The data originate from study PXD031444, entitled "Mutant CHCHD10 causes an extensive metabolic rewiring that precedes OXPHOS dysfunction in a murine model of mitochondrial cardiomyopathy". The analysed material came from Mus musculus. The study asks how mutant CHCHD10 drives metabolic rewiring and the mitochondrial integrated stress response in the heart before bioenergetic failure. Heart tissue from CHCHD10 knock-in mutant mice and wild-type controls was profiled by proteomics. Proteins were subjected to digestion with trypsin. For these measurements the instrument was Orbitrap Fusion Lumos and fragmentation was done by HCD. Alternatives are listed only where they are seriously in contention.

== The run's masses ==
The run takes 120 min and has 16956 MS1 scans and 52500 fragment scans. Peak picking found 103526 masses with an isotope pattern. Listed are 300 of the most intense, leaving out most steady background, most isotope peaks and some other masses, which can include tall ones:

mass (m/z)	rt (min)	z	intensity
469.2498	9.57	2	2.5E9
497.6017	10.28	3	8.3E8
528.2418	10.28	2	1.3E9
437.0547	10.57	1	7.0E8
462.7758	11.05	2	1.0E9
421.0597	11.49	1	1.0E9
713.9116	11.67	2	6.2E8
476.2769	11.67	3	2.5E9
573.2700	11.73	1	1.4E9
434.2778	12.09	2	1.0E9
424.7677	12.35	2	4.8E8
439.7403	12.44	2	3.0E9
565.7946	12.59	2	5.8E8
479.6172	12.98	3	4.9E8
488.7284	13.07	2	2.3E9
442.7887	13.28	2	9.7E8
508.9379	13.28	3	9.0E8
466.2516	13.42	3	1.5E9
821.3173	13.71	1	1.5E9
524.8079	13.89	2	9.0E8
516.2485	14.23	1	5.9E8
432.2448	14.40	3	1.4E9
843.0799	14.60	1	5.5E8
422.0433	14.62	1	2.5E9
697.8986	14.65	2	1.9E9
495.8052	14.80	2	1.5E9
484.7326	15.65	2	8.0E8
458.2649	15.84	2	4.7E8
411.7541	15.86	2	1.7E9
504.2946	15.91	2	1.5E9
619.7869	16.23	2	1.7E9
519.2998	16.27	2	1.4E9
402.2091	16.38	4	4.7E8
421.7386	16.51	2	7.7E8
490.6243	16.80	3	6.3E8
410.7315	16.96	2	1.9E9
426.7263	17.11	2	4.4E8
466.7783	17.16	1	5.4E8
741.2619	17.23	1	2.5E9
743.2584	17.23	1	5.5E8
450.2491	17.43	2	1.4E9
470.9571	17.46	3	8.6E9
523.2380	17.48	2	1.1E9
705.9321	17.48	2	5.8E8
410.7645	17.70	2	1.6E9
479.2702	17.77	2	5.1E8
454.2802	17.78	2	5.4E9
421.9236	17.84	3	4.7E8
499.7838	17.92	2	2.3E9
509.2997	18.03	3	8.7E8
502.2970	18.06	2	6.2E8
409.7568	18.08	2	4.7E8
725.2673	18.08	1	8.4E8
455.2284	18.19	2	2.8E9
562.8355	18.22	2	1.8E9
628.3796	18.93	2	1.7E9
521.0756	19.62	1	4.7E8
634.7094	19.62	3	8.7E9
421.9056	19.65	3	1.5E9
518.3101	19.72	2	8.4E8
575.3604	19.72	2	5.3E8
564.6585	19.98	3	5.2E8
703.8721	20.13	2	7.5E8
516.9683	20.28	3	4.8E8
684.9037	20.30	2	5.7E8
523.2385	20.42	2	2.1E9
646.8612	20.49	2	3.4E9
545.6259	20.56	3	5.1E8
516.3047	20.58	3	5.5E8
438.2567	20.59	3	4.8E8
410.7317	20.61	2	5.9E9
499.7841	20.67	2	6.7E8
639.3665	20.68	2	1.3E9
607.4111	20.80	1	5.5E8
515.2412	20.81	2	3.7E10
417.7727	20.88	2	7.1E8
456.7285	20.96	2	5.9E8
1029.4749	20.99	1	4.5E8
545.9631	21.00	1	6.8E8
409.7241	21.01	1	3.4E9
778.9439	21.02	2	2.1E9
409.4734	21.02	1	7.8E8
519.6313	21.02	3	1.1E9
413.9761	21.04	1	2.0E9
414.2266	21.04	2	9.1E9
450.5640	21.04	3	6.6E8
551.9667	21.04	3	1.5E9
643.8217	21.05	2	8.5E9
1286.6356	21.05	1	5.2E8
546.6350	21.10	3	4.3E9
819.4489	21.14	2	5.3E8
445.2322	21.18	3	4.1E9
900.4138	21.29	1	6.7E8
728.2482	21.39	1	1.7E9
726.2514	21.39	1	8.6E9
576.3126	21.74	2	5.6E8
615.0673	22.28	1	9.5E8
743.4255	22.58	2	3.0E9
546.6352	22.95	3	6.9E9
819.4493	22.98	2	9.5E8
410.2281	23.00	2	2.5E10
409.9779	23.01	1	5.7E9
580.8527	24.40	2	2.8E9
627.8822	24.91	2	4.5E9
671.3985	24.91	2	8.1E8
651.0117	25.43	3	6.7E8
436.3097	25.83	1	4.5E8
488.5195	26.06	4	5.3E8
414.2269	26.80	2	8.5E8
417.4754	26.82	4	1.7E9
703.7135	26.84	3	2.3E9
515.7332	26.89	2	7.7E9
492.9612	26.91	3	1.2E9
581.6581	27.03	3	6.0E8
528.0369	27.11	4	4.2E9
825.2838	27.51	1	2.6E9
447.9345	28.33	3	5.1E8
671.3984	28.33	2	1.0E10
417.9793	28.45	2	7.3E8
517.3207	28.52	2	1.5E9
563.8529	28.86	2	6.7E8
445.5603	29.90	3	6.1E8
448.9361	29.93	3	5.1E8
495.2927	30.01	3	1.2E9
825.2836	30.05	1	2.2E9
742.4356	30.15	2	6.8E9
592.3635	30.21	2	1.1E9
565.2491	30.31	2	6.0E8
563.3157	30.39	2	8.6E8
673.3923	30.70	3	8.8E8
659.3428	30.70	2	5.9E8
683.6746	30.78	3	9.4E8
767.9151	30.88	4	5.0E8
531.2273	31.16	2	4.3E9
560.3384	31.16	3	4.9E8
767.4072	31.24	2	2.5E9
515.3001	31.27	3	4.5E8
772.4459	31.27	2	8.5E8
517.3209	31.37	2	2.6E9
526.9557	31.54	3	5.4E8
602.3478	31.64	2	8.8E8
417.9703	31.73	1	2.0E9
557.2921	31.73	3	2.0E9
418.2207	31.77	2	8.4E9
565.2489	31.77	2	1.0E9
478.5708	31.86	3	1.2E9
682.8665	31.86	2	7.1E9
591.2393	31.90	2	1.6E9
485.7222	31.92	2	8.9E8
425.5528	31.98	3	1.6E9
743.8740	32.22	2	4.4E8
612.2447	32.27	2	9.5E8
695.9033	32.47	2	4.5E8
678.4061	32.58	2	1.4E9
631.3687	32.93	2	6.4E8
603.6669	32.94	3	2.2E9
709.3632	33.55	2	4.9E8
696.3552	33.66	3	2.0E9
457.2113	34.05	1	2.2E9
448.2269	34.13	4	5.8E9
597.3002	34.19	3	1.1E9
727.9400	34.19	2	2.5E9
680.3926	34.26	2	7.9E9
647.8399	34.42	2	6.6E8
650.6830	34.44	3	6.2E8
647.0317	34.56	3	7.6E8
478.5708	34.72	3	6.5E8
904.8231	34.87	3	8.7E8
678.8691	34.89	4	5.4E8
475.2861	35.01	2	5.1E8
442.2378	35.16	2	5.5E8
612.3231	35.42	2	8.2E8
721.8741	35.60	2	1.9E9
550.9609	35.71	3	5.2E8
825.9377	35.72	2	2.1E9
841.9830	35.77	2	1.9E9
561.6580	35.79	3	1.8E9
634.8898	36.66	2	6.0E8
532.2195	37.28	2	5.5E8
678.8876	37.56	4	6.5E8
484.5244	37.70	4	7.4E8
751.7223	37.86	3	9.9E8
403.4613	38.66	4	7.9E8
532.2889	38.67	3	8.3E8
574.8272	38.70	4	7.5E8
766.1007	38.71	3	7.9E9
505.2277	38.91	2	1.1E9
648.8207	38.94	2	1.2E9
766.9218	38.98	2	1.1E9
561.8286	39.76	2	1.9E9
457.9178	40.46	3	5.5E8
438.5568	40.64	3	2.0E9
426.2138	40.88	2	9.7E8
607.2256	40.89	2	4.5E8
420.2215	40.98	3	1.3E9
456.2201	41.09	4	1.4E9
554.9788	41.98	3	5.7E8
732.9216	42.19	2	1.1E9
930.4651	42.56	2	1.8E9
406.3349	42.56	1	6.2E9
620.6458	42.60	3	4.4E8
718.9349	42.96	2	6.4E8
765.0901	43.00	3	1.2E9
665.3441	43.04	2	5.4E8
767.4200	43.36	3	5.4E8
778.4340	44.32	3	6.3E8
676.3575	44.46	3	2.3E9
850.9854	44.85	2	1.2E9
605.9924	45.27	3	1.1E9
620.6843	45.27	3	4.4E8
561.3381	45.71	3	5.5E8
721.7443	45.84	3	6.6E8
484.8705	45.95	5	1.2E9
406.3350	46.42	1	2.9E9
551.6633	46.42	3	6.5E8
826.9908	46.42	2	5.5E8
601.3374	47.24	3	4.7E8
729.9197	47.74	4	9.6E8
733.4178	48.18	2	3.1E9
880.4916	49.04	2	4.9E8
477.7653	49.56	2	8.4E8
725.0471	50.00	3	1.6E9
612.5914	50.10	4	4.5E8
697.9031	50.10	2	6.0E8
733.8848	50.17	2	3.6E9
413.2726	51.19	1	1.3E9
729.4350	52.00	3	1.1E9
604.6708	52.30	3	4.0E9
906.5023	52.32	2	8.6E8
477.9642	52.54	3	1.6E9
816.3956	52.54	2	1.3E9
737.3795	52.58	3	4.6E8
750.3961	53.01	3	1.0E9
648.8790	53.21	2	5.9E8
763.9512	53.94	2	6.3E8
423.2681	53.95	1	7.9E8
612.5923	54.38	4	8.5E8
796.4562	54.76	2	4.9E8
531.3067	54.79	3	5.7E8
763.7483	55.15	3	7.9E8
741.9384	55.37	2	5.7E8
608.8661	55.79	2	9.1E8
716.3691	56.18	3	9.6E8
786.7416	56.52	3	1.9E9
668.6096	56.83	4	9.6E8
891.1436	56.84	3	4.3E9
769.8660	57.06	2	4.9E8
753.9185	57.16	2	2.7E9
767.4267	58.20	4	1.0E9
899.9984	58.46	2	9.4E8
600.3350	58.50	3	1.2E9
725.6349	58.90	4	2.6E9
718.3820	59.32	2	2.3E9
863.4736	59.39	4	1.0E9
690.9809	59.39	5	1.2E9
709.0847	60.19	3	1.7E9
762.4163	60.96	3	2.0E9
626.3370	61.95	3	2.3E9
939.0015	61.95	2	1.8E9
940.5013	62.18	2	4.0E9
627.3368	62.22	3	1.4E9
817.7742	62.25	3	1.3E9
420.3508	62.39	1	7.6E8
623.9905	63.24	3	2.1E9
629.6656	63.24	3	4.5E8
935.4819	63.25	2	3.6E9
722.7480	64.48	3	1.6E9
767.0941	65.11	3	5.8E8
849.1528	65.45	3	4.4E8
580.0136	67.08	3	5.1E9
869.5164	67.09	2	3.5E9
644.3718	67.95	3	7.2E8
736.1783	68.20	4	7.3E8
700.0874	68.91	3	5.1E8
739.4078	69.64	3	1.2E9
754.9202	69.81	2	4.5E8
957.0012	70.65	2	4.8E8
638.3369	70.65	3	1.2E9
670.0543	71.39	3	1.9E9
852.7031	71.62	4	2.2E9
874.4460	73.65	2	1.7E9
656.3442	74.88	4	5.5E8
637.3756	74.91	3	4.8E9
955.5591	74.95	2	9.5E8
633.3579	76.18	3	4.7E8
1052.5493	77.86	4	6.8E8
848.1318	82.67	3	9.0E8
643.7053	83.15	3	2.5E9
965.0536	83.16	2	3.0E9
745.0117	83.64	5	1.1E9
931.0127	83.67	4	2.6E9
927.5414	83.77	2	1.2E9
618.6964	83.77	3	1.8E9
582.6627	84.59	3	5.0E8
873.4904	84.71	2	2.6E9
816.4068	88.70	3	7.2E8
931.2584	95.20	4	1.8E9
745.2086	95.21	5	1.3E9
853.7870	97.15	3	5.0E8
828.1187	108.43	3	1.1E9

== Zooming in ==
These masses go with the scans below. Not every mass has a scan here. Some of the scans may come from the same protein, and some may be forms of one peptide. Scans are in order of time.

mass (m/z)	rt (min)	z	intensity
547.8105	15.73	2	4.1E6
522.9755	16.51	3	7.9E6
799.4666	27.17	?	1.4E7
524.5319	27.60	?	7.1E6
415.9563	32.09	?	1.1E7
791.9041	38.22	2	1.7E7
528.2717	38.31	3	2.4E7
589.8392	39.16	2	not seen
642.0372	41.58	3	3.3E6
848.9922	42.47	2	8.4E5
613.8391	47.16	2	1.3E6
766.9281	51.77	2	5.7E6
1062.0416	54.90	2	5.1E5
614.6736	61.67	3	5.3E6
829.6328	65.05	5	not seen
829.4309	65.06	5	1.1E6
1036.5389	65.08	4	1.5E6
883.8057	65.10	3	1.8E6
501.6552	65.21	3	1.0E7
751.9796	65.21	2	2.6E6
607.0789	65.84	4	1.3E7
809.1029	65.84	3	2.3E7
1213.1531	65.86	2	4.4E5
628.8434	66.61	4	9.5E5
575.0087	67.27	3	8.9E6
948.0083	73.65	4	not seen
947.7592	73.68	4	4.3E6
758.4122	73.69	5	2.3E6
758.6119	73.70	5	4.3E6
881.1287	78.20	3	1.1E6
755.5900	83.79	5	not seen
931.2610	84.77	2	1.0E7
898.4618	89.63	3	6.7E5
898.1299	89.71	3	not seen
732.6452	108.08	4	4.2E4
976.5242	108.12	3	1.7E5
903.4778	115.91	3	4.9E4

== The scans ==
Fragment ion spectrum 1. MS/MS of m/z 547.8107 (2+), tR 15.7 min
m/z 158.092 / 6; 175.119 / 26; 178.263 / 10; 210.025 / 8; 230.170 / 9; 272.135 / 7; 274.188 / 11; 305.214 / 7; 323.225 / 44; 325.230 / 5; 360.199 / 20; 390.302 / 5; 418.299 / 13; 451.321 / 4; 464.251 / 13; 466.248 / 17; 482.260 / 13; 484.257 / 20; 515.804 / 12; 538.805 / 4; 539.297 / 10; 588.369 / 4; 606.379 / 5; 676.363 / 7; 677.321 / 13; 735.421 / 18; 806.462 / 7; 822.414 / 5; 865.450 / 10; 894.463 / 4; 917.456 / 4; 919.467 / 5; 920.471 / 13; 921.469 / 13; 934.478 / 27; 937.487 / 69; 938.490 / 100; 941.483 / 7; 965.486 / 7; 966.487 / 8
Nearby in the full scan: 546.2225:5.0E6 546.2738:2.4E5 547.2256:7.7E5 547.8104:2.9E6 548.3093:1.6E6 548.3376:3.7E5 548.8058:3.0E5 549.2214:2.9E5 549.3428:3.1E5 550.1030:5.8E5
Putative peptide: (+304.21)-ISTEANR, firm, 99%
Source protein: Protein XRP2 (Rp2, Q9EPK2)
Ions assigned: 175.119 -> y1; 360.199 -> y3; 735.421 -> b4; 418.299 -> b1; 677.321 -> y6; 539.297 -> parent-NH3 2+; 272.135 -> y2-NH3; 806.462 -> b5; 305.214 -> tag ion; 158.092 -> y1-NH3; 390.302 -> a1; 606.379 -> b3; 538.805 -> parent-H2O 2+; 588.369 -> b3-H2O

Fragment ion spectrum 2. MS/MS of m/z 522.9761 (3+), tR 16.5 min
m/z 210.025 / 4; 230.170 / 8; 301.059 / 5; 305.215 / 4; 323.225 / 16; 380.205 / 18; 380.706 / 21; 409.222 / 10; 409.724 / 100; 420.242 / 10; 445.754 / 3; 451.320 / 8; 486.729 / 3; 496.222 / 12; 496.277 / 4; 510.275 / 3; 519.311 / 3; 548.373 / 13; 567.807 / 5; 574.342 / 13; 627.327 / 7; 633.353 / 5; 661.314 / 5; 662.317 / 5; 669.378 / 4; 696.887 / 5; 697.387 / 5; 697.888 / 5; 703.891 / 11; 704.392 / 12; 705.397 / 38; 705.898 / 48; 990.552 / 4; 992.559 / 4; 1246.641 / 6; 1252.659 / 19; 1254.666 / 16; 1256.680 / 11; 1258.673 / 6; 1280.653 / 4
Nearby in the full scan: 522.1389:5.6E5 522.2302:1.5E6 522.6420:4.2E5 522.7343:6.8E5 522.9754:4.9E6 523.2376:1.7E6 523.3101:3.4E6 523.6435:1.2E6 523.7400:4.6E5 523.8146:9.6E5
Putative peptide: (+304.21)-DVNTREPK(+304.21), good, 90%
Source protein: Serine/threonine-protein phosphatase 6 catalytic subunit (Ppp6c, Q9CQR6)
Ions assigned: 548.373 -> y2; 574.342 -> y7 2+; 420.242 -> b1; 451.320 -> y1; 633.353 -> b3; 305.215 -> tag ion; 519.311 -> b2; 445.754 -> b5 2+; 510.275 -> b6 2+

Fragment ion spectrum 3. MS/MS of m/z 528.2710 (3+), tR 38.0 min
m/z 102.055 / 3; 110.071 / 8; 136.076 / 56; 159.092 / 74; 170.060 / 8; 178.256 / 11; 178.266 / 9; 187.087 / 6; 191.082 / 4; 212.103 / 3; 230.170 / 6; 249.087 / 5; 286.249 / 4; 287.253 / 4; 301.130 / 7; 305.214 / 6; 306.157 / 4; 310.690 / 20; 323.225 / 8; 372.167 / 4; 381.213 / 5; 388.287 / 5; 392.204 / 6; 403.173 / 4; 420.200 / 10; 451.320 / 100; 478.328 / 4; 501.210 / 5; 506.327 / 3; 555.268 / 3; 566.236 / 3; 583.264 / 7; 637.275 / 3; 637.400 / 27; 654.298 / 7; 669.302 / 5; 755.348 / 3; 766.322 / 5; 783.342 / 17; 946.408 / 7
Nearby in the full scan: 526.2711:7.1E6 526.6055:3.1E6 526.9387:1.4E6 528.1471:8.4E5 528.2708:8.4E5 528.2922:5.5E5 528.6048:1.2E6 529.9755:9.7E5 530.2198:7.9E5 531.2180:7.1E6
Putative peptide: NPAHYAEYWK(+304.21), firm, 99%
Source protein: Enoyl-CoA delta isomerase 1, mitochondrial (Eci1, P42125)
Ions assigned: 451.320 -> y1; 159.092 -> W immonium; 136.076 -> Y immonium; 637.400 -> y2; 310.690 -> y2-NH3 2+; 783.342 -> b7; 420.200 -> b4; 110.071 -> H immonium; 654.298 -> b6; 301.130 -> HY internal; 946.408 -> b8; 583.264 -> b5; 305.214 -> tag ion; 392.204 -> a4; 669.302 -> PAHYAE internal; 501.210 -> HYAE internal; 766.322 -> b7-NH3; 306.157 -> PAH internal; 403.173 -> b4-NH3; 372.167 -> AHY internal; 637.275 -> b6-NH3; 755.348 -> a7; 555.268 -> a5; 212.103 -> b2; 102.055 -> E immonium; 566.236 -> b5-NH3

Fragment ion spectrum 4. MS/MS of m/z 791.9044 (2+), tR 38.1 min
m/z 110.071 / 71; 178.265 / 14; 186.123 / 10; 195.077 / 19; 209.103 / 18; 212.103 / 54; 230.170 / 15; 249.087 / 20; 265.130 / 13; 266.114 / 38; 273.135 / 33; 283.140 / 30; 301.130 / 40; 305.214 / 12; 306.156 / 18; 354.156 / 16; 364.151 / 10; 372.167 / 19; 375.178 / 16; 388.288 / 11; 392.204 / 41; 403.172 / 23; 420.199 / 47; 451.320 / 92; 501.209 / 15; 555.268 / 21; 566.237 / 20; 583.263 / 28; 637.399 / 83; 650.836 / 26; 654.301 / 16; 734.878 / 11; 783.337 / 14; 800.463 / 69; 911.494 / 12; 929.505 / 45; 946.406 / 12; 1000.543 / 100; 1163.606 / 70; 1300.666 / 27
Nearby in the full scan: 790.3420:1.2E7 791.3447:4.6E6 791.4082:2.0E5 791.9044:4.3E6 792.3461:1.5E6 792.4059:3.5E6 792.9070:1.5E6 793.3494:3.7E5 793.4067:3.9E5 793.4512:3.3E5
The same neutral mass as scan 3, at another charge and at about the same time. Recurring here: scan 3's b2, b4, b5, b6, b7, b8, y1 and y2.
Putative peptide: NPAHYAEYWK(+304.21), firm, 99%
Source protein: Enoyl-CoA delta isomerase 1, mitochondrial (Eci1, P42125)
Ions assigned: 1000.543 -> y5; 451.320 -> y1; 637.399 -> y2; 110.071 -> H immonium; 1163.606 -> y6; 800.463 -> y3; 212.103 -> b2; 420.199 -> b4; 929.505 -> y4; 392.204 -> a4; 301.130 -> HY internal; 266.114 -> b3-NH3; 273.135 -> HY-CO internal; 283.140 -> b3; 583.263 -> b5; 1300.666 -> y7; 650.836 -> y7 2+; 403.172 -> b4-NH3; 555.268 -> a5; 566.237 -> b5-NH3; 372.167 -> AHY internal; 195.077 -> b2-NH3; 209.103 -> AH internal; 306.156 -> PAH internal; 654.301 -> b6; 501.209 -> HYAE internal; 783.337 -> b7; 265.130 -> b3-H2O; 305.214 -> tag ion; 911.494 -> y4-H2O; 946.406 -> b8; 734.878 -> y9 2+; 364.151 -> YAE internal

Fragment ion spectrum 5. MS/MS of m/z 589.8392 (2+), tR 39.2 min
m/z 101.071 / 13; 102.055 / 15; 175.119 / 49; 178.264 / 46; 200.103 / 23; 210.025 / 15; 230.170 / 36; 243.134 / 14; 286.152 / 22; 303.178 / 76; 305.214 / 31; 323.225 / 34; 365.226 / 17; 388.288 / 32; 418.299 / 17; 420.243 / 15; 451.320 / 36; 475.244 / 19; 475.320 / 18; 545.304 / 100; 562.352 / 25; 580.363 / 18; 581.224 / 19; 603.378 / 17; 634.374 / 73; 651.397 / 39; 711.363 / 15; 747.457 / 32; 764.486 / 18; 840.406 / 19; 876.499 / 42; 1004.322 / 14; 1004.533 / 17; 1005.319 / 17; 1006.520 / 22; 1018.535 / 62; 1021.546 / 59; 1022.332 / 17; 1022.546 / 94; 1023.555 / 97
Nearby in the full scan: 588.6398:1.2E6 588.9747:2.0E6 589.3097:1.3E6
Putative peptide: (+304.21)-LTDLEQR, fair, 70%; alternatively something unlisted, speculative, 30%
Source protein: 1-phosphatidylinositol 4,5-bisphosphate phosphodiesterase gamma-1 (Plcg1, Q62077), if the peptide is right
Ions assigned: 545.304 -> y4; 303.178 -> y2; 634.374 -> b3; 175.119 -> y1; 876.499 -> b5; 747.457 -> b4; 305.214 -> tag ion; 286.152 -> y2-NH3; 418.299 -> b1; 102.055 -> E immonium; 101.071 -> Q immonium

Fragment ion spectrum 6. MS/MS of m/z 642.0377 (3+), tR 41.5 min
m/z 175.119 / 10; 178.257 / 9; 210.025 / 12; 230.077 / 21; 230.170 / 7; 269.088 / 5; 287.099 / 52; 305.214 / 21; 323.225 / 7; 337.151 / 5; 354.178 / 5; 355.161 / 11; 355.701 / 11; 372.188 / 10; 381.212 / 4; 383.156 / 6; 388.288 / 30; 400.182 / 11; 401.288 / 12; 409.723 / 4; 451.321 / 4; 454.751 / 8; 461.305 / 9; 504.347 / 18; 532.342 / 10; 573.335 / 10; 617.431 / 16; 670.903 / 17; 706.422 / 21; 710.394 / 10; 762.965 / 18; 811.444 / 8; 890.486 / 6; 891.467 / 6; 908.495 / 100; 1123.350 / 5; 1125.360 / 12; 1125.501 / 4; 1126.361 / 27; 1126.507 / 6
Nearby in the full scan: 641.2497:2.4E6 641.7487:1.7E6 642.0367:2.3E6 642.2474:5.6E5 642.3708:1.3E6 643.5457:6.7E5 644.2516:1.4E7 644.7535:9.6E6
Putative peptide: DNGLLAK(+304.21)PTHGDIIR, firm, 99%
Source protein: Ornithine aminotransferase, mitochondrial (Oat, P29758)
Ions assigned: 908.495 -> y8; 287.099 -> b3; 230.077 -> b2; 305.214 -> tag ion; 706.422 -> y10 2+; 762.965 -> y11 2+; 504.347 -> AK(+304.21) internal; 670.903 -> y9 2+; 617.431 -> LAK(+304.21) internal; 401.288 -> y3; 400.182 -> b4; 355.701 -> y6 2+; 573.335 -> y5; 710.394 -> y6; 175.119 -> y1; 372.188 -> a4; 454.751 -> y8 2+; 811.444 -> y7; 383.156 -> b4-NH3; 891.467 -> y8-NH3; 890.486 -> y8-H2O; 269.088 -> b3-H2O

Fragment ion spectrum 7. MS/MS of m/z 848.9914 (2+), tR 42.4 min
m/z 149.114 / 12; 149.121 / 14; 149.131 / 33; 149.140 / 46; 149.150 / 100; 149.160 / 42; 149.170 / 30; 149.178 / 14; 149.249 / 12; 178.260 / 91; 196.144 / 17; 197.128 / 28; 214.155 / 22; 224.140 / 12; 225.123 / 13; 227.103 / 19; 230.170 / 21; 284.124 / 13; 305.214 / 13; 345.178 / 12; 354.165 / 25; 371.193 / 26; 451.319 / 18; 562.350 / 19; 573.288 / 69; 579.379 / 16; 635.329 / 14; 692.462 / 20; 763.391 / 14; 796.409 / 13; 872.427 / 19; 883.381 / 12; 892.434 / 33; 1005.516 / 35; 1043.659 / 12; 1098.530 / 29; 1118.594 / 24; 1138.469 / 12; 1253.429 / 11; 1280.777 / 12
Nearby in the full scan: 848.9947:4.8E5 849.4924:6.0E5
Putative peptide: (+304.21)-NSEQEILQK(+304.21), firm, 99%
Source protein: Neuroblastoma amplified sequence (Nbas, E9Q411)
Ions assigned: 1005.516 -> b6; 892.434 -> b5; 1118.594 -> b7; 692.462 -> y3; 562.350 -> y2-NH3; 451.319 -> y1; 579.379 -> y2; 763.391 -> b4; 635.329 -> b3; 305.214 -> tag ion

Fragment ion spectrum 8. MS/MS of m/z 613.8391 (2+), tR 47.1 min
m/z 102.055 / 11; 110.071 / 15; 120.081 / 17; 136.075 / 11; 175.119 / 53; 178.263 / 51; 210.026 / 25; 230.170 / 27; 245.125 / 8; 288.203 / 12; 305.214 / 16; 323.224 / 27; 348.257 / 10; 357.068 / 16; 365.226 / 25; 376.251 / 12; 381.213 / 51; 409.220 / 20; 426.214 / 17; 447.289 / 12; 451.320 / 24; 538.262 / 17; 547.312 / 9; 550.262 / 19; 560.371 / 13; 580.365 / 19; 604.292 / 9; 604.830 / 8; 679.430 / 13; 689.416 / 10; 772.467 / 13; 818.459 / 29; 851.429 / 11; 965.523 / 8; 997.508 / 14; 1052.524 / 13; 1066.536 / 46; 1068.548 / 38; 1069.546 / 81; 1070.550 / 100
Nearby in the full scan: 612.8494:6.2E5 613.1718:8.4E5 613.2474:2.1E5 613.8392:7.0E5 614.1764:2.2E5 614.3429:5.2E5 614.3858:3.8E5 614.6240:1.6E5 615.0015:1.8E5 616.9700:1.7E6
Putative peptide: (+304.21)-AALEEFSR, firm, 99%
Source protein: SWI/SNF complex subunit SMARCC1 (Smarcc1, P97496)
Ions assigned: 175.119 -> y1; 818.459 -> b5; 409.220 -> y3; 426.214 -> y7 2+; 538.262 -> y4; 120.081 -> F immonium; 305.214 -> tag ion; 560.371 -> b3; 447.289 -> b2; 376.251 -> b1; 102.055 -> E immonium; 851.429 -> y7; 348.257 -> a1; 689.416 -> b4; 245.125 -> y2-NH3; 604.830 -> parent-H2O 2+; 965.523 -> b6

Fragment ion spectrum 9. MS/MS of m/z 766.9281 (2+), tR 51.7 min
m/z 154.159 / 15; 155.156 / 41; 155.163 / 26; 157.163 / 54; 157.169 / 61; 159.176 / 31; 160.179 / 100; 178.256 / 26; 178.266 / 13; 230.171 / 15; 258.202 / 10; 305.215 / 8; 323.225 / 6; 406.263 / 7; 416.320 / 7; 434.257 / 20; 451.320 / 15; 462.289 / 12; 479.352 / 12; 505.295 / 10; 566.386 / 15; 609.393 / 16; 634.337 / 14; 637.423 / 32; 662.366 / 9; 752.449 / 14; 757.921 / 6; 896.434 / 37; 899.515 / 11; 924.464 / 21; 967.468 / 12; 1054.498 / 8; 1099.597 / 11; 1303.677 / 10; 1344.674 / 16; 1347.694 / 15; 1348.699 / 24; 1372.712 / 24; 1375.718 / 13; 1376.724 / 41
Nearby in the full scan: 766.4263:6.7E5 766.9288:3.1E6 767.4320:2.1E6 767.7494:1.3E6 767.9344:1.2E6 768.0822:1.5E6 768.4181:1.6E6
Putative peptide: (+304.21)-ESYPDSVK(+304.21), tentative, 50%; alternatively something unlisted, tentative, 50%
Source protein: Non-structural maintenance of chromosomes element 1 homolog (Nsmce1, Q9D720), if the peptide is right
Ions assigned: 896.434 -> b5; 637.423 -> y3; 434.257 -> b1; 451.320 -> y1; 752.449 -> y4; 1099.597 -> y7; 305.215 -> tag ion; 406.263 -> a1; 757.921 -> parent-H2O 2+

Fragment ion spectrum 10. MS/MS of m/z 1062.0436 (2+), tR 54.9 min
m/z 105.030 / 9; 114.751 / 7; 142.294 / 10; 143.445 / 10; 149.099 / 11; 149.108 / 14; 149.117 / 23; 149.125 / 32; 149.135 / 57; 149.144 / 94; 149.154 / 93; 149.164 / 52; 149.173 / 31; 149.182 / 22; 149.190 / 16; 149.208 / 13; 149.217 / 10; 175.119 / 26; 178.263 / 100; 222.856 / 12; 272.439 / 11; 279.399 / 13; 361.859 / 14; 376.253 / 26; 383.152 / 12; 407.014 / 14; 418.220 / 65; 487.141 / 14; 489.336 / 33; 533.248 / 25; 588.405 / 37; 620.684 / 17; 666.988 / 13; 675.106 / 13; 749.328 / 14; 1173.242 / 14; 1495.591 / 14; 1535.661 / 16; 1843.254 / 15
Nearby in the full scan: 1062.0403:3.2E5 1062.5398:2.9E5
Putative peptide: (+304.21)-ALVTTGANVNETDDWGR, good, 90%
Source protein: Serine/threonine-protein phosphatase 6 regulatory ankyrin repeat subunit B (Ankrd44, B2RXR6)
Ions assigned: 418.220 -> y3; 588.405 -> b3; 489.336 -> b2; 376.253 -> b1; 175.119 -> y1; 533.248 -> y4; 1535.661 -> y14; 749.328 -> y6

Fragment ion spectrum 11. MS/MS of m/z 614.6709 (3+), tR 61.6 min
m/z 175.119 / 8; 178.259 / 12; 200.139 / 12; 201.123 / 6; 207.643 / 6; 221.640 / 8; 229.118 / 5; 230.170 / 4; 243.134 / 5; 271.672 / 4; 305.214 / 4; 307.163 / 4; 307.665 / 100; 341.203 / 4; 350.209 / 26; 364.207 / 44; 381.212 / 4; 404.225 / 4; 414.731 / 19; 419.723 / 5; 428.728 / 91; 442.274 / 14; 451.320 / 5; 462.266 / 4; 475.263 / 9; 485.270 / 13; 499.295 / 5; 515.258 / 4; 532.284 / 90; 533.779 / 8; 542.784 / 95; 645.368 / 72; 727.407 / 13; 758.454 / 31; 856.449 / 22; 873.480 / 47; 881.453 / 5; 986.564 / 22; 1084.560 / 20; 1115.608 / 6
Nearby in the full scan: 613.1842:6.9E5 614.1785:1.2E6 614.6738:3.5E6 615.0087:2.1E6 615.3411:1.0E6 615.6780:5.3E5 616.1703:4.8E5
Putative peptide: (+304.21)-HGDLELDILGAQTR, good, 90%
Source protein: Chondroitin sulfate proteoglycan 4 (Cspg4, Q8VHY0)
Ions assigned: 307.665 -> b3 2+; 542.784 -> b7 2+; 428.728 -> b5 2+; 532.284 -> y5; 645.368 -> y6; 873.480 -> y8; 364.207 -> b4 2+; 758.454 -> y7; 986.564 -> y9; 856.449 -> b5; 1084.560 -> b7; 442.274 -> b1; 485.270 -> b6 2+; 727.407 -> b4; 475.263 -> y4; 221.640 -> b1 2+; 533.779 -> b7-H2O 2+; 175.119 -> y1; 1115.608 -> y10; 201.123 -> DL-CO internal; 499.295 -> b2; 243.134 -> LE internal; 229.118 -> DL internal; 419.723 -> b5-H2O 2+; 305.214 -> tag ion; 404.225 -> y3; 515.258 -> y5-NH3

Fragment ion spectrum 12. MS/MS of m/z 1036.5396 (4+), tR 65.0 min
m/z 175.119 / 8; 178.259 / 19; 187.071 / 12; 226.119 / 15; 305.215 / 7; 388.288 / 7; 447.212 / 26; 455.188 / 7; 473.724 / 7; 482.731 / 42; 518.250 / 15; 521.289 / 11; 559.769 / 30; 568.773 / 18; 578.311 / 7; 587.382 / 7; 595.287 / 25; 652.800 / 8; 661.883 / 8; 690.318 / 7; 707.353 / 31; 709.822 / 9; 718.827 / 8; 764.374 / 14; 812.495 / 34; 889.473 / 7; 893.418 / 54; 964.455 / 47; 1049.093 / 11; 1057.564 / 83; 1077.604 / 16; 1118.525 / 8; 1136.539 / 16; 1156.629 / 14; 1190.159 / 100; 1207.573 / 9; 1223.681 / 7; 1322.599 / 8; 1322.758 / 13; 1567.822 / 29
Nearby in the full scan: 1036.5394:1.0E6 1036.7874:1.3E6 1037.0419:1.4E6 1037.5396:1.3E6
Putative peptide: (+304.21)-SEGEGEAATADGGAASVPGAGPK(+304.21)PWQVPASASEVQIR, good, 90%
Source protein: BRISC and BRCA1-A complex member 1 (Babam1, Q3UI43)
Ions assigned: 1190.159 -> y20 2+; 1057.564 -> y10; 893.418 -> b6; 964.455 -> b7; 812.495 -> PGAGPK(+304.21) internal; 707.353 -> b4; 1567.822 -> y14; 1136.539 -> b9; 1077.604 -> y17 2+; 226.119 -> PGA internal; 764.374 -> b5; 1156.629 -> y11; 187.071 -> EG internal; 521.289 -> b2; 1049.093 -> y16 2+; 1207.573 -> b10; 175.119 -> y1; 1322.599 -> b11; 1118.525 -> b9-H2O; 889.473 -> y8; 305.215 -> tag ion; 578.311 -> b3; 587.382 -> GPK(+304.21) internal

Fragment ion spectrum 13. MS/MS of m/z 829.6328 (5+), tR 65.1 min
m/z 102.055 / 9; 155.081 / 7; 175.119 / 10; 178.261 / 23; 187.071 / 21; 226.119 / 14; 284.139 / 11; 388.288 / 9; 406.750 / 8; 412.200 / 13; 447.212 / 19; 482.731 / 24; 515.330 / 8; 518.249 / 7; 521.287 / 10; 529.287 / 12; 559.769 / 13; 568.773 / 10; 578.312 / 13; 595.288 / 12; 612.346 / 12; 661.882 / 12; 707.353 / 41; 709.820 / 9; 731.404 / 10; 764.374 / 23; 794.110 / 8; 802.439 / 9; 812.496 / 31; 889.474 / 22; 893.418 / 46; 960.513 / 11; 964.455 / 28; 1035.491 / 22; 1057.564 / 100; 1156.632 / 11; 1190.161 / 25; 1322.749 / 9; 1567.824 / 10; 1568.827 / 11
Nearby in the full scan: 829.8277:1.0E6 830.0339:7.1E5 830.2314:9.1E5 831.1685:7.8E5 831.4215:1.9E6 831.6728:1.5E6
Putative peptide: (+304.21)-SEGEGEAATADGGAASVPGAGPK(+304.21)PWQVPASASEVQIR as its M+1 isotope, good, 90%
Source protein: BRISC and BRCA1-A complex member 1 (Babam1, Q3UI43)
Ions assigned: 1057.564 -> y10; 893.418 -> b6; 707.353 -> b4; 812.496 -> PGAGPK(+304.21) internal; 964.455 -> b7; 1190.161 -> y20 2+; 764.374 -> b5; 1035.491 -> b8; 889.474 -> y8; 187.071 -> EG internal; 226.119 -> PGA internal; 578.312 -> b3; 412.200 -> PWQ internal; 529.287 -> y10 2+; 1568.827 -> y14 M+1; 284.139 -> PW internal; 960.513 -> y9; 1156.632 -> y11; 175.119 -> y1; 521.287 -> b2; 731.404 -> y6; 1567.824 -> y14; 802.439 -> y7; 102.055 -> E immonium; 515.330 -> y4; 155.081 -> PG internal

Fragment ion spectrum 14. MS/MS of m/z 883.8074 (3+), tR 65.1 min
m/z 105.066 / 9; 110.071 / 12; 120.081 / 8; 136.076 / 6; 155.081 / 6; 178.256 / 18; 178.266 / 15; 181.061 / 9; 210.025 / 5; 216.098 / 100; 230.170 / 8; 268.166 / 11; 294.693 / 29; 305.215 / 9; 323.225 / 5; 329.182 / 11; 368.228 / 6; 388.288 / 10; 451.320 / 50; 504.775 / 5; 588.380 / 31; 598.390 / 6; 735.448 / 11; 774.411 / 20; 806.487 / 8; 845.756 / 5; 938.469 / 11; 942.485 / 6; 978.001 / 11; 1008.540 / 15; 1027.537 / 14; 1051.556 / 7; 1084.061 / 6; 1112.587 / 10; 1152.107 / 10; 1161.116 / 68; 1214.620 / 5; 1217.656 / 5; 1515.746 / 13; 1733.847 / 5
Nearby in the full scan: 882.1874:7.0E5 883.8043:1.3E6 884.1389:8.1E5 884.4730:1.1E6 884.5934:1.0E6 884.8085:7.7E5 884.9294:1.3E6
Putative peptide: SQLPGIVAGGRDDLYVSDAFHK(+304.21), firm, 99%
Source protein: Antithrombin-III (Serpinc1, P32261)
Ions assigned: 216.098 -> b2; 1161.116 -> y19 2+; 451.320 -> y1; 588.380 -> y2; 294.693 -> y2 2+; 774.411 -> y19 3+; 1008.540 -> y6; 1027.537 -> y16 2+; 110.071 -> H immonium; 329.182 -> b3; 735.448 -> y3; 268.166 -> LPG internal; 978.001 -> y15 2+; 1112.587 -> y18 2+; 1152.107 -> y19-H2O 2+; 305.215 -> tag ion; 806.487 -> y4; 120.081 -> F immonium; 155.081 -> PG internal; 368.228 -> y3 2+; 942.485 -> y14 2+; 136.076 -> Y immonium; 1217.656 -> y20 2+; 504.775 -> y6 2+

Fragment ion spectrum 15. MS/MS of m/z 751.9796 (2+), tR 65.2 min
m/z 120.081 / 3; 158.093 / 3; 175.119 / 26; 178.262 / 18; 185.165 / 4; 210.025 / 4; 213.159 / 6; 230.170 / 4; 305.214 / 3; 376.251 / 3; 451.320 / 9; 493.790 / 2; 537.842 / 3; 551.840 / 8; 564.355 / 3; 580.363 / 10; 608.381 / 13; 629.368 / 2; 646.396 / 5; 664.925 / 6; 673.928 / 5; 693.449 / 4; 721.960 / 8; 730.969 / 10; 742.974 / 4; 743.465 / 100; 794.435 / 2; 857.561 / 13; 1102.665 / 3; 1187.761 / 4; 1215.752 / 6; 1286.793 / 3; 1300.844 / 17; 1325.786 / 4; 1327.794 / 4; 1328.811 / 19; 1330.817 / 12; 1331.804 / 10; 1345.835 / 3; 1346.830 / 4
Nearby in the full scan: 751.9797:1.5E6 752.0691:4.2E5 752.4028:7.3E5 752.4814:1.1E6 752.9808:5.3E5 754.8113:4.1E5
Putative peptide: (+304.21)-ANRPFLVLIR, firm, 98%
Source protein: Antithrombin-III (Serpinc1, P32261)
Ions assigned: 743.465 -> parent-NH3 2+; 175.119 -> y1; 857.561 -> y7; 608.381 -> b8 2+; 551.840 -> b7 2+; 213.159 -> LV internal; 1215.752 -> b8; 664.925 -> b9 2+; 646.396 -> b3; 742.974 -> parent-H2O 2+; 1187.761 -> a8; 185.165 -> LV-CO internal; 1102.665 -> b7; 120.081 -> F immonium; 305.214 -> tag ion; 158.093 -> y1-NH3; 376.251 -> b1; 564.355 -> y9 2+; 629.368 -> b3-NH3; 493.790 -> b6-NH3 2+

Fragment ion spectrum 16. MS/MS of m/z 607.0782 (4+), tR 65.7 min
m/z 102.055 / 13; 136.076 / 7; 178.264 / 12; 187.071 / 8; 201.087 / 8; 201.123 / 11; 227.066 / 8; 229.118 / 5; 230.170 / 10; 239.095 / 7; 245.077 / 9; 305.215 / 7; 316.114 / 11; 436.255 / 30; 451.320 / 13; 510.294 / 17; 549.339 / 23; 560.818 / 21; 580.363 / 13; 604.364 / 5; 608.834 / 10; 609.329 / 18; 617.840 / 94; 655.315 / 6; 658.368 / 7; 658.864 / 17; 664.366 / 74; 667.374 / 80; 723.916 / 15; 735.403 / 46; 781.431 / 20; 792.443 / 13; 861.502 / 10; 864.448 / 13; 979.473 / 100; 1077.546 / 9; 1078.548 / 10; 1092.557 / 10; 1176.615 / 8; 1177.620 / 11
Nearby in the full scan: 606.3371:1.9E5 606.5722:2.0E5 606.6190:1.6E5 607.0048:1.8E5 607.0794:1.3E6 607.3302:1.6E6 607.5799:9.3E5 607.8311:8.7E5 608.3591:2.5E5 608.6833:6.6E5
Putative peptide: (+304.21)-MLDAEDIVNTARPDEK(+304.21), firm, 99%
Source protein: Alpha-actinin-4 (Actn4, P57780)
Ions assigned: 979.473 -> b6; 617.840 -> y8 2+; 667.374 -> y9 2+; 664.366 -> b3; 735.403 -> b4; 436.255 -> b1; 549.339 -> b2; 560.818 -> y7 2+; 781.431 -> y11 2+; 609.329 -> y8-NH3 2+; 510.294 -> y6 2+; 658.864 -> y9-NH3 2+; 723.916 -> y10 2+; 864.448 -> b5; 792.443 -> y4; 451.320 -> y1; 580.363 -> y2; 102.055 -> E immonium; 316.114 -> DAE internal; 201.123 -> LD-CO internal; 608.834 -> y8-H2O 2+; 1092.557 -> b7; 245.077 -> ED internal; 227.066 -> ED-H2O internal; 201.087 -> AE internal; 187.071 -> DA internal; 305.215 -> tag ion; 658.368 -> y9-H2O 2+; 229.118 -> LD internal

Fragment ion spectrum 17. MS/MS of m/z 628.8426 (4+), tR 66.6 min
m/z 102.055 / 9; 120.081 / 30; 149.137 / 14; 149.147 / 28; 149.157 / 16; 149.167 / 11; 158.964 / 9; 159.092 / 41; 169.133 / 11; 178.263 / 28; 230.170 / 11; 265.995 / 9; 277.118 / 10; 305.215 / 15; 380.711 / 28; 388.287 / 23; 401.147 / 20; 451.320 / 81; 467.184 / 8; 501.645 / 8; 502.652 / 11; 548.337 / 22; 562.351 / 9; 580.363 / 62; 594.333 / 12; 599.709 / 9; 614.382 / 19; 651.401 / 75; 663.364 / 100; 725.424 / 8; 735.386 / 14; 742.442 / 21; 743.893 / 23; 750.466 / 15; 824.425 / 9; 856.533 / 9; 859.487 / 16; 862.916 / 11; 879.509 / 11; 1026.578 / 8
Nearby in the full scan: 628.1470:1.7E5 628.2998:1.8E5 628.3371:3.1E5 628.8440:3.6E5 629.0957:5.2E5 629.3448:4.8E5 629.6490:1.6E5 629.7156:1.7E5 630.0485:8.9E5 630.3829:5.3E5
Putative peptide: K(+304.21)DDPVTNLNNAFEVAEK(+304.21), fair, 80%; alternatively (+304.21)-KDDPVTNLNNAFEVAEK(+304.21), speculative, 15%
These differ only in where the modification sits.
Source protein: Alpha-actinin-4 (Actn4, P57780)
Ions assigned, taking the likeliest candidate: 663.364 -> b3; 451.320 -> y1; 651.401 -> y3; 580.363 -> y2; 120.081 -> F immonium; 380.711 -> b4 2+; 743.893 -> b11 2+; 548.337 -> b2; 859.487 -> b5; 305.215 -> tag ion; 750.466 -> y4; 735.386 -> b11-NH3 2+; 594.333 -> b8 2+; 879.509 -> y5; 277.118 -> FE internal; 102.055 -> E immonium; 562.351 -> y2-H2O; 1026.578 -> y6

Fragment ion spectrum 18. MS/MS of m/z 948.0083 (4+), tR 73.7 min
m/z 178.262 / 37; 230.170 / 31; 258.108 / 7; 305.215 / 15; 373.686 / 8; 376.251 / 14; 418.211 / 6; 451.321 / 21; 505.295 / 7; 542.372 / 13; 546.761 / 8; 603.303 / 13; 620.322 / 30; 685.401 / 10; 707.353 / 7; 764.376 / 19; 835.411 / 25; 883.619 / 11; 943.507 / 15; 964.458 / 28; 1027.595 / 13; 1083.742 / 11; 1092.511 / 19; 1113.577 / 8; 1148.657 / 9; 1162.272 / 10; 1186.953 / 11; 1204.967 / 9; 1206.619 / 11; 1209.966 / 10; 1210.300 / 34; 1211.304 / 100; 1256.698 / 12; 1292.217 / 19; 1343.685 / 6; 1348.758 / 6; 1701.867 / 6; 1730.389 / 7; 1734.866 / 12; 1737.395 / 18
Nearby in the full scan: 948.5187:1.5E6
Putative peptide: (+304.21)-AEDSGAEQLASEIEPSREESWVSIK(+304.21)K(+304.21) as its M+1 isotope, firm, 99%
Source protein: A-kinase anchor protein 12 (Akap12, Q9WTQ5)
Ions assigned: 620.322 -> b3; 964.458 -> b7; 835.411 -> b6; 451.321 -> y1; 1092.511 -> b8; 764.376 -> b5; 1292.217 -> y17 2+; 943.507 -> parent-NH3 4+; 305.215 -> tag ion; 376.251 -> b1; 1027.595 -> y12 2+; 542.372 -> y4 2+; 1256.698 -> y16 2+; 1083.742 -> y4; 883.619 -> y2; 685.401 -> y12 3+; 1148.657 -> y14 2+; 258.108 -> EQ internal; 707.353 -> b4; 505.295 -> b2; 1348.758 -> y18 2+

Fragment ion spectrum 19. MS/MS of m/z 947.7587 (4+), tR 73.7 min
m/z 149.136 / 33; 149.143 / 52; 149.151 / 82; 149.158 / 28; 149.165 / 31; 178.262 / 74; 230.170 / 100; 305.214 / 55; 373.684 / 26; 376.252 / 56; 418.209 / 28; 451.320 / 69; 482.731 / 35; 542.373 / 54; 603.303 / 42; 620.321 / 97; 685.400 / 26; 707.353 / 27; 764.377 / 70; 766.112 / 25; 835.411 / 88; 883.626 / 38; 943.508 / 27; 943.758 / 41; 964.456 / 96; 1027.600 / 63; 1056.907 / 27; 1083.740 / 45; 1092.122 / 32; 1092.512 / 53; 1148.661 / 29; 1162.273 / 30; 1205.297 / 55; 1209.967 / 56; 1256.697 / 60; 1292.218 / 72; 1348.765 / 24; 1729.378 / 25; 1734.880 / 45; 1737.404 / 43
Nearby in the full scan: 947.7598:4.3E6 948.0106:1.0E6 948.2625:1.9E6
Putative peptide: (+304.21)-AEDSGAEQLASEIEPSREESWVSIK(+304.21)K(+304.21), firm, 99%
Source protein: A-kinase anchor protein 12 (Akap12, Q9WTQ5)
Ions assigned: 620.321 -> b3; 964.456 -> b7; 835.411 -> b6; 1292.218 -> y17 2+; 764.377 -> b5; 451.320 -> y1; 1027.600 -> y12 2+; 1256.697 -> y16 2+; 376.252 -> b1; 305.214 -> tag ion; 542.373 -> y4 2+; 1092.512 -> b8; 1083.740 -> y4; 943.758 -> parent-NH3 4+ M+1; 883.626 -> y2; 1092.122 -> y13 2+; 1148.661 -> y14 2+; 943.508 -> parent-NH3 4+; 707.353 -> b4; 1056.907 -> y23 3+; 685.400 -> y12 3+; 766.112 -> y14 3+; 1348.765 -> y18 2+

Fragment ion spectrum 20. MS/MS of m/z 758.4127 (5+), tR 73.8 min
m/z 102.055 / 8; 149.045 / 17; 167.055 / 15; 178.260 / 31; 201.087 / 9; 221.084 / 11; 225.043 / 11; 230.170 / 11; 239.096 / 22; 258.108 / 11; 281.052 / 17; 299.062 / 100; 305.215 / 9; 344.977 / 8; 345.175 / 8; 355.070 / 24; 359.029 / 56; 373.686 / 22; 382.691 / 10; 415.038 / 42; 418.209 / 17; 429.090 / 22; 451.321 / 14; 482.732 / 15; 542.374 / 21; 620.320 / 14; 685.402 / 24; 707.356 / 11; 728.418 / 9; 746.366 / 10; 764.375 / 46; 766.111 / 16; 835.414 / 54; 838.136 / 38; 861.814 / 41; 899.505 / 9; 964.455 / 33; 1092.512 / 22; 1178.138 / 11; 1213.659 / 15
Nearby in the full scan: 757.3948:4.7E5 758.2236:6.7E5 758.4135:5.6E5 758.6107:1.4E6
The same neutral mass as scan 19, in a different charge state and at about the same time. Shared peaks include that scan's b5, b6, b7, b8, y1, y4 2+, y12 3+ and y14 3+.
Putative peptide: (+304.21)-AEDSGAEQLASEIEPSREESWVSIK(+304.21)K(+304.21), firm, 99%
Source protein: A-kinase anchor protein 12 (Akap12, Q9WTQ5)
Ions assigned: 835.414 -> b6; 764.375 -> b5; 861.814 -> y17 3+; 838.136 -> y16 3+; 964.455 -> b7; 685.402 -> y12 3+; 1092.512 -> b8; 542.374 -> y4 2+; 766.111 -> y14 3+; 620.320 -> b3; 451.321 -> y1; 707.356 -> b4; 258.108 -> EQ internal; 746.366 -> b5-H2O; 305.215 -> tag ion; 899.505 -> y18 3+; 201.087 -> AE internal; 728.418 -> y13 3+; 102.055 -> E immonium

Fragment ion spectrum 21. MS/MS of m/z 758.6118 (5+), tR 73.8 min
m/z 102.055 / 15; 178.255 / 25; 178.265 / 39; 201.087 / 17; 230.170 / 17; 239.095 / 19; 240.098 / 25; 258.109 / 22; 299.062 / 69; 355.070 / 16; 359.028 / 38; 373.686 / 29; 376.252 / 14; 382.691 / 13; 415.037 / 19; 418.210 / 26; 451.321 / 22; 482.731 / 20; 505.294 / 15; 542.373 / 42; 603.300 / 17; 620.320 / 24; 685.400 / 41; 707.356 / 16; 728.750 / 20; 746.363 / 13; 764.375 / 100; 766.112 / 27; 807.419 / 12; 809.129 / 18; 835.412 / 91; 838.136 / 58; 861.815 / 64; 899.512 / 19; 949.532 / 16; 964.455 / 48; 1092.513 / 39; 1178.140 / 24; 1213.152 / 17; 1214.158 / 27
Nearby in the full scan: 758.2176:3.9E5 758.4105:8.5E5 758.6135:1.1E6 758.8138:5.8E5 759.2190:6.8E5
Putative peptide: (+304.21)-AEDSGAEQLASEIEPSREESWVSIK(+304.21)K(+304.21) as its M+1 isotope, firm, 99%
Source protein: A-kinase anchor protein 12 (Akap12, Q9WTQ5)
Ions assigned: 764.375 -> b5; 835.412 -> b6; 861.815 -> y17 3+; 838.136 -> y16 3+; 964.455 -> b7; 542.373 -> y4 2+; 685.400 -> y12 3+; 1092.513 -> b8; 766.112 -> y14 3+; 240.098 -> EQ-H2O internal; 620.320 -> b3; 258.109 -> EQ internal; 451.321 -> y1; 899.512 -> y18 3+; 809.129 -> y15 3+; 201.087 -> AE internal; 707.356 -> b4; 102.055 -> E immonium; 505.294 -> b2; 376.252 -> b1; 746.363 -> b5-H2O; 807.419 -> a6

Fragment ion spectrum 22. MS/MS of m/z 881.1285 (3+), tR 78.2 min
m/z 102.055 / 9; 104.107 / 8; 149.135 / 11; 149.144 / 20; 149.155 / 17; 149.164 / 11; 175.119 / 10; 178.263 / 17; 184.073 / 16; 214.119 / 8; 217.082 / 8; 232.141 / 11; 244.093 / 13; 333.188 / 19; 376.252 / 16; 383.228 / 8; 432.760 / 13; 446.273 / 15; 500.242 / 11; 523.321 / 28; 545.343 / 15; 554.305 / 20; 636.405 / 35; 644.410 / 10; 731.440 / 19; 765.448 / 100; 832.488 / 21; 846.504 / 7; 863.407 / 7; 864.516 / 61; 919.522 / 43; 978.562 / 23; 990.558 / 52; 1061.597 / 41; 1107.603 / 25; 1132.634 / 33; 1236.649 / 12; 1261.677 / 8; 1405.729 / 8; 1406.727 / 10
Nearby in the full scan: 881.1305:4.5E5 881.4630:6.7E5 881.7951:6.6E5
Putative peptide: (+304.21)-AFLEVNEEGSEAAASTSVVITGR, firm, 99%
Source protein: Antithrombin-III (Serpinc1, P32261)
Ions assigned: 765.448 -> b4; 864.516 -> b5; 990.558 -> y10; 919.522 -> y9; 1061.597 -> y11; 636.405 -> b3; 1132.634 -> y12; 523.321 -> b2; 1107.603 -> b7; 978.562 -> b6; 832.488 -> y8; 333.188 -> y3; 731.440 -> y7; 376.252 -> b1; 545.343 -> y5; 446.273 -> y4; 244.093 -> NE internal; 1236.649 -> b8; 232.141 -> y2; 1406.727 -> y15 M+1; 175.119 -> y1; 644.410 -> y6; 102.055 -> E immonium; 214.119 -> VN internal; 1261.677 -> y13; 1405.729 -> y15; 217.082 -> SE internal; 846.504 -> b5-H2O

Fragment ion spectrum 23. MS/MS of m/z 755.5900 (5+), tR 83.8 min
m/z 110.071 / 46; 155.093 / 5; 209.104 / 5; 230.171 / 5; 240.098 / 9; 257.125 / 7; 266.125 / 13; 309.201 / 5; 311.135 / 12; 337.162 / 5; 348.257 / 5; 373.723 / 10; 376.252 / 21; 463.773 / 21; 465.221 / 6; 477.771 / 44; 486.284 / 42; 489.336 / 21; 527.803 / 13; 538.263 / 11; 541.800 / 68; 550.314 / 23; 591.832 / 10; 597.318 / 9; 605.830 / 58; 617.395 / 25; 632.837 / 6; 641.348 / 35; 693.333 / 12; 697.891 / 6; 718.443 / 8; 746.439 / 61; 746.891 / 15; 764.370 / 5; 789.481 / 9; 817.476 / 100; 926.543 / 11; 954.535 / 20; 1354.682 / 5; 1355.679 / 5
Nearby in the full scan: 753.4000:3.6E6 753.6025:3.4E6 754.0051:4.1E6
Putative peptide: no reliable match

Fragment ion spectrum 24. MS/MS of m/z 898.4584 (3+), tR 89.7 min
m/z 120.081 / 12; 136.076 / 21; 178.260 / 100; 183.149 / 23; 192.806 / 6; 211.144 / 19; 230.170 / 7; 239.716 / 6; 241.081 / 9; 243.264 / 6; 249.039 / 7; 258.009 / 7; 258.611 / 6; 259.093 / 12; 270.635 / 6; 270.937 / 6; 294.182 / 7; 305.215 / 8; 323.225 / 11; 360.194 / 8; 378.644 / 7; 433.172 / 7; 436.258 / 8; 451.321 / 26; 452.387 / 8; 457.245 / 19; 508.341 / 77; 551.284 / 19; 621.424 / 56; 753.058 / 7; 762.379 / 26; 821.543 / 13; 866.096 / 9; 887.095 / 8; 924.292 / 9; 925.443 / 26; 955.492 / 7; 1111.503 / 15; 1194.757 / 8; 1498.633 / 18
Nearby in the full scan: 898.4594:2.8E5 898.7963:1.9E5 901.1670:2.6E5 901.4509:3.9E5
Putative peptide: (+304.21)-MDGPGYGEEEEPLYTVLGK(+304.21) as its M+1 isotope, good, 90%
Source protein: DDB1- and CUL4-associated factor 13 (Dcaf13, Q6PAC3)
Ions assigned: 508.341 -> y2; 621.424 -> y3; 762.379 -> b5; 451.321 -> y1; 925.443 -> b6; 183.149 -> PL-CO internal; 136.076 -> Y immonium; 551.284 -> b2; 211.144 -> PL internal; 1498.633 -> b11; 1111.503 -> b8; 821.543 -> y5; 259.093 -> EE internal; 241.081 -> EE-H2O internal; 436.258 -> b1; 1194.757 -> y8; 305.215 -> tag ion

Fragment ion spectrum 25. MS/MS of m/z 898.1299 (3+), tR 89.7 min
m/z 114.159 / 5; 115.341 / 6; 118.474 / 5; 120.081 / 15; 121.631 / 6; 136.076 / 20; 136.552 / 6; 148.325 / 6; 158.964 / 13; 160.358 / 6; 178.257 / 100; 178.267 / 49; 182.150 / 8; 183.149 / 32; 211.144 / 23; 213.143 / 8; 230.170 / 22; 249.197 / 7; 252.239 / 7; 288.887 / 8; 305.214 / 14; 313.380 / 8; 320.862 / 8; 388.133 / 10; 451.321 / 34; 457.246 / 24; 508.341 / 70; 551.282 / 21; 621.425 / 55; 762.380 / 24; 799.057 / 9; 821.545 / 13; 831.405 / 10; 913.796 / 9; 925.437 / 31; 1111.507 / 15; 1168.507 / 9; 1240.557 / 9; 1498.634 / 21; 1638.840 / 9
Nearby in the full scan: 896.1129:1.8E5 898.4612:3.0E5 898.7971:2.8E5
Putative peptide: (+304.21)-MDGPGYGEEEEPLYTVLGK(+304.21), firm, 99%
Source protein: DDB1- and CUL4-associated factor 13 (Dcaf13, Q6PAC3)
Ions assigned: 508.341 -> y2; 621.425 -> y3; 451.321 -> y1; 183.149 -> PL-CO internal; 925.437 -> b6; 762.380 -> b5; 211.144 -> PL internal; 1498.634 -> b11; 551.282 -> b2; 136.076 -> Y immonium; 1111.507 -> b8; 305.214 -> tag ion; 821.545 -> y5; 388.133 -> EEE internal; 1240.557 -> b9

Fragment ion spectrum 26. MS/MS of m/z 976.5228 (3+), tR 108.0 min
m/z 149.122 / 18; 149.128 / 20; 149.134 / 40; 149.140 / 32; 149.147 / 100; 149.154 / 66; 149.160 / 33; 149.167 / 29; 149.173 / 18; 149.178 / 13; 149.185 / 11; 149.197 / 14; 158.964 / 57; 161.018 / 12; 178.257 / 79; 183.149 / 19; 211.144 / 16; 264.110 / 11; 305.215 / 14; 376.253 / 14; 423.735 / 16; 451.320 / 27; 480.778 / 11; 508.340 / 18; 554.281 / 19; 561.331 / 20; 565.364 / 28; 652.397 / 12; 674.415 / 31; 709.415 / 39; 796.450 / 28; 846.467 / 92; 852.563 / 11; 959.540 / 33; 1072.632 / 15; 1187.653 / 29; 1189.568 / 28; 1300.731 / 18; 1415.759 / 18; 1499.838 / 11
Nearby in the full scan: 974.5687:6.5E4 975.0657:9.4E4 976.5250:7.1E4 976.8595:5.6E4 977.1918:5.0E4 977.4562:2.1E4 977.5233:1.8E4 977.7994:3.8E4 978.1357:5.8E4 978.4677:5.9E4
Putative peptide: (+304.21)-AQGLGDIIDIDPLIDDYSGSGGK(+304.21), firm, 99%
Source protein: Kinesin-like protein KIF1B (Kif1b, Q60575)
Ions assigned: 846.467 -> b6; 709.415 -> y5; 959.540 -> b7; 674.415 -> b4; 1187.653 -> b9; 1189.568 -> y9; 565.364 -> y3; 796.450 -> y6; 451.320 -> y1; 561.331 -> b3; 183.149 -> PL-CO internal; 554.281 -> PLIDD internal; 1415.759 -> b11; 1300.731 -> b10; 508.340 -> y2; 211.144 -> PL internal; 1072.632 -> b8; 305.215 -> tag ion; 376.253 -> b1; 652.397 -> y4

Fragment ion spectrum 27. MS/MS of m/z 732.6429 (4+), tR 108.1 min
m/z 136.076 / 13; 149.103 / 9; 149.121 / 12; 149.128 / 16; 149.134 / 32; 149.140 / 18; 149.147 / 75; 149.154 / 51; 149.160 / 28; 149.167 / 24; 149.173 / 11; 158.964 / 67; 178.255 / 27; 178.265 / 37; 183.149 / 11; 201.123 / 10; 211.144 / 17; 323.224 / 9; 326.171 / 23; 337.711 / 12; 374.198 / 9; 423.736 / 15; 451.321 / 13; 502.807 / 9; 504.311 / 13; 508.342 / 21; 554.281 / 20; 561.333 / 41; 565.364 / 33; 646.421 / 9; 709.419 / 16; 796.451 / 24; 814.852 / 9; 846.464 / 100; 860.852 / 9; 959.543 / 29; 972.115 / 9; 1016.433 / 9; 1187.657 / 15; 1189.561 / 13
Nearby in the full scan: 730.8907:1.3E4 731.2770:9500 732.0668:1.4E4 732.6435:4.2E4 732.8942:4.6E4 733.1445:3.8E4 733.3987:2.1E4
The same neutral mass as scan 26, in a different charge state and at about the same time. Recurring here: that scan's b7, b9, y1, y2, y3, y5, y6 and y9.
Putative peptide: (+304.21)-AQGLGDIIDIDPLIDDYSGSGGK(+304.21), firm, 99%
Source protein: Kinesin-like protein KIF1B (Kif1b, Q60575)
Ions assigned: 846.464 -> b6; 561.333 -> b3; 565.364 -> y3; 959.543 -> b7; 796.451 -> y6; 326.171 -> IDP internal; 508.342 -> y2; 554.281 -> PLIDD internal; 709.419 -> y5; 1187.657 -> b9; 136.076 -> Y immonium; 1189.561 -> y9; 451.321 -> y1; 504.311 -> b2

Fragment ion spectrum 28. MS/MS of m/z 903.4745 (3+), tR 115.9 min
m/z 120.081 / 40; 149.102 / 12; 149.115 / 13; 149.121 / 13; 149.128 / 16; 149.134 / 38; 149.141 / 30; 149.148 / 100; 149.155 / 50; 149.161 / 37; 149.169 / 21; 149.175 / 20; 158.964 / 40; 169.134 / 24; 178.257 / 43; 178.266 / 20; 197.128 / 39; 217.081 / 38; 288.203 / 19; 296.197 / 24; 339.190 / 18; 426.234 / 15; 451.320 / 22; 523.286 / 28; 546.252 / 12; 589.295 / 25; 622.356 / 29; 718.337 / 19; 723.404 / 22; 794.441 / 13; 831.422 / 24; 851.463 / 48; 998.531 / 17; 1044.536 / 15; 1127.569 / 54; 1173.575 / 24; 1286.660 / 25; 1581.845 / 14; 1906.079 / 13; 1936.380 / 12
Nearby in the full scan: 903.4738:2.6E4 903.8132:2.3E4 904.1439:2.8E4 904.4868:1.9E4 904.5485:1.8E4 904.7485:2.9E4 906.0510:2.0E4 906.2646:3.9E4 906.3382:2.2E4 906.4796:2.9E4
Putative peptide: (+304.21)-SMVTAGFEPVVIENVLEGDELR, firm, 99%
Source protein: O-phosphoseryl-tRNA(Sec) selenium transferase (Sepsecs, Q6P6M7)
Ions assigned: 1127.569 -> b8; 851.463 -> b6; 120.081 -> F immonium; 622.356 -> b3; 523.286 -> b2; 589.295 -> y5; 1286.660 -> y11; 1173.575 -> y10; 831.422 -> y7; 296.197 -> PVV internal; 723.404 -> b4; 288.203 -> y2; 718.337 -> y6; 998.531 -> b7; 1044.536 -> y9; 1581.845 -> y14; 794.441 -> b5

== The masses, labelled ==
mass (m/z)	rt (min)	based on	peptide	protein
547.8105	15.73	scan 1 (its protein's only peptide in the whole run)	(+304.21)-ISTEANR	Rp2 (rests on one peptide)
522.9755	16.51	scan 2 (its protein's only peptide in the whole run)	(+304.21)-DVNTREPK(+304.21)	Ppp6c (rests on one peptide)
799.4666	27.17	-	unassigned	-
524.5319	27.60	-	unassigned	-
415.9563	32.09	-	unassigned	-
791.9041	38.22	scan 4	NPAHYAEYWK(+304.21)	Eci1
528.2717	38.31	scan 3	NPAHYAEYWK(+304.21)	Eci1
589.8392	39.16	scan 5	(+304.21)-LTDLEQR (uncertain)	Plcg1, if the peptide is right
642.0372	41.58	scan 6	DNGLLAK(+304.21)PTHGDIIR	Oat
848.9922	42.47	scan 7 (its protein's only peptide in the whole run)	(+304.21)-NSEQEILQK(+304.21)	Nbas (rests on one peptide)
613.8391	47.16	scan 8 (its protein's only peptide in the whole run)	(+304.21)-AALEEFSR	Smarcc1 (rests on one peptide)
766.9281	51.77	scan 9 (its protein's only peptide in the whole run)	(+304.21)-ESYPDSVK(+304.21) (uncertain)	Nsmce1, if the peptide is right (rests on one peptide)
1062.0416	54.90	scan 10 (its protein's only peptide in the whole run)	(+304.21)-ALVTTGANVNETDDWGR	Ankrd44 (rests on one peptide)
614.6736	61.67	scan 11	(+304.21)-HGDLELDILGAQTR	Cspg4
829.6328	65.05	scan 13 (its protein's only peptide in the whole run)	(+304.21)-SEGEGEAATADGGAASVPGAGPK(+304.21)PWQVPASASEVQIR as its M+1 isotope	Babam1 (rests on one peptide)
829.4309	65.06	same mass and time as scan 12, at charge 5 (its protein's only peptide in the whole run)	(+304.21)-SEGEGEAATADGGAASVPGAGPK(+304.21)PWQVPASASEVQIR	Babam1 (rests on one peptide)
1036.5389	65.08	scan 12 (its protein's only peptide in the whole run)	(+304.21)-SEGEGEAATADGGAASVPGAGPK(+304.21)PWQVPASASEVQIR	Babam1 (rests on one peptide)
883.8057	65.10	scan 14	SQLPGIVAGGRDDLYVSDAFHK(+304.21)	Serpinc1
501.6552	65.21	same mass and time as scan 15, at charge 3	(+304.21)-ANRPFLVLIR	Serpinc1
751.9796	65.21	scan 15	(+304.21)-ANRPFLVLIR	Serpinc1
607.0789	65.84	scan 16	(+304.21)-MLDAEDIVNTARPDEK(+304.21)	Actn4
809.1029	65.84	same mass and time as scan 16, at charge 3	(+304.21)-MLDAEDIVNTARPDEK(+304.21)	Actn4
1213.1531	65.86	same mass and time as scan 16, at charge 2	(+304.21)-MLDAEDIVNTARPDEK(+304.21)	Actn4
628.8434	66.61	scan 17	K(+304.21)DDPVTNLNNAFEVAEK(+304.21) (site uncertain)	Actn4
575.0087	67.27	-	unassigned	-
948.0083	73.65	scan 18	(+304.21)-AEDSGAEQLASEIEPSREESWVSIK(+304.21)K(+304.21) as its M+1 isotope	Akap12
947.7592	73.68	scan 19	(+304.21)-AEDSGAEQLASEIEPSREESWVSIK(+304.21)K(+304.21)	Akap12
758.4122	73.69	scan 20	(+304.21)-AEDSGAEQLASEIEPSREESWVSIK(+304.21)K(+304.21)	Akap12
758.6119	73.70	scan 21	(+304.21)-AEDSGAEQLASEIEPSREESWVSIK(+304.21)K(+304.21) as its M+1 isotope	Akap12
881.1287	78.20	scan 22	(+304.21)-AFLEVNEEGSEAAASTSVVITGR	Serpinc1
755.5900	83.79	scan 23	unassigned	-
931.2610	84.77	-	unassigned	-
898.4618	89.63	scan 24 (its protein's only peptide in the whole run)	(+304.21)-MDGPGYGEEEEPLYTVLGK(+304.21) as its M+1 isotope	Dcaf13 (rests on one peptide)
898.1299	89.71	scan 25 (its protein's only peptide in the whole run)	(+304.21)-MDGPGYGEEEEPLYTVLGK(+304.21)	Dcaf13 (rests on one peptide)
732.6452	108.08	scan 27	(+304.21)-AQGLGDIIDIDPLIDDYSGSGGK(+304.21)	Kif1b
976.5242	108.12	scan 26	(+304.21)-AQGLGDIIDIDPLIDDYSGSGGK(+304.21)	Kif1b
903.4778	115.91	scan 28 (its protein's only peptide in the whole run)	(+304.21)-SMVTAGFEPVVIENVLEGDELR	Sepsecs (rests on one peptide)

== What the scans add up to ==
- Scans 14, 15 and 22: 3 peptides of Antithrombin-III (Serpinc1, P32261). These scans cover residues 382-426 and 437-446 of its 465 residues.
- Scans 16 and 17: 2 peptides of Alpha-actinin-4 (Actn4, P57780). These scans cover residues 218-234 and 241-256 of its 912 residues.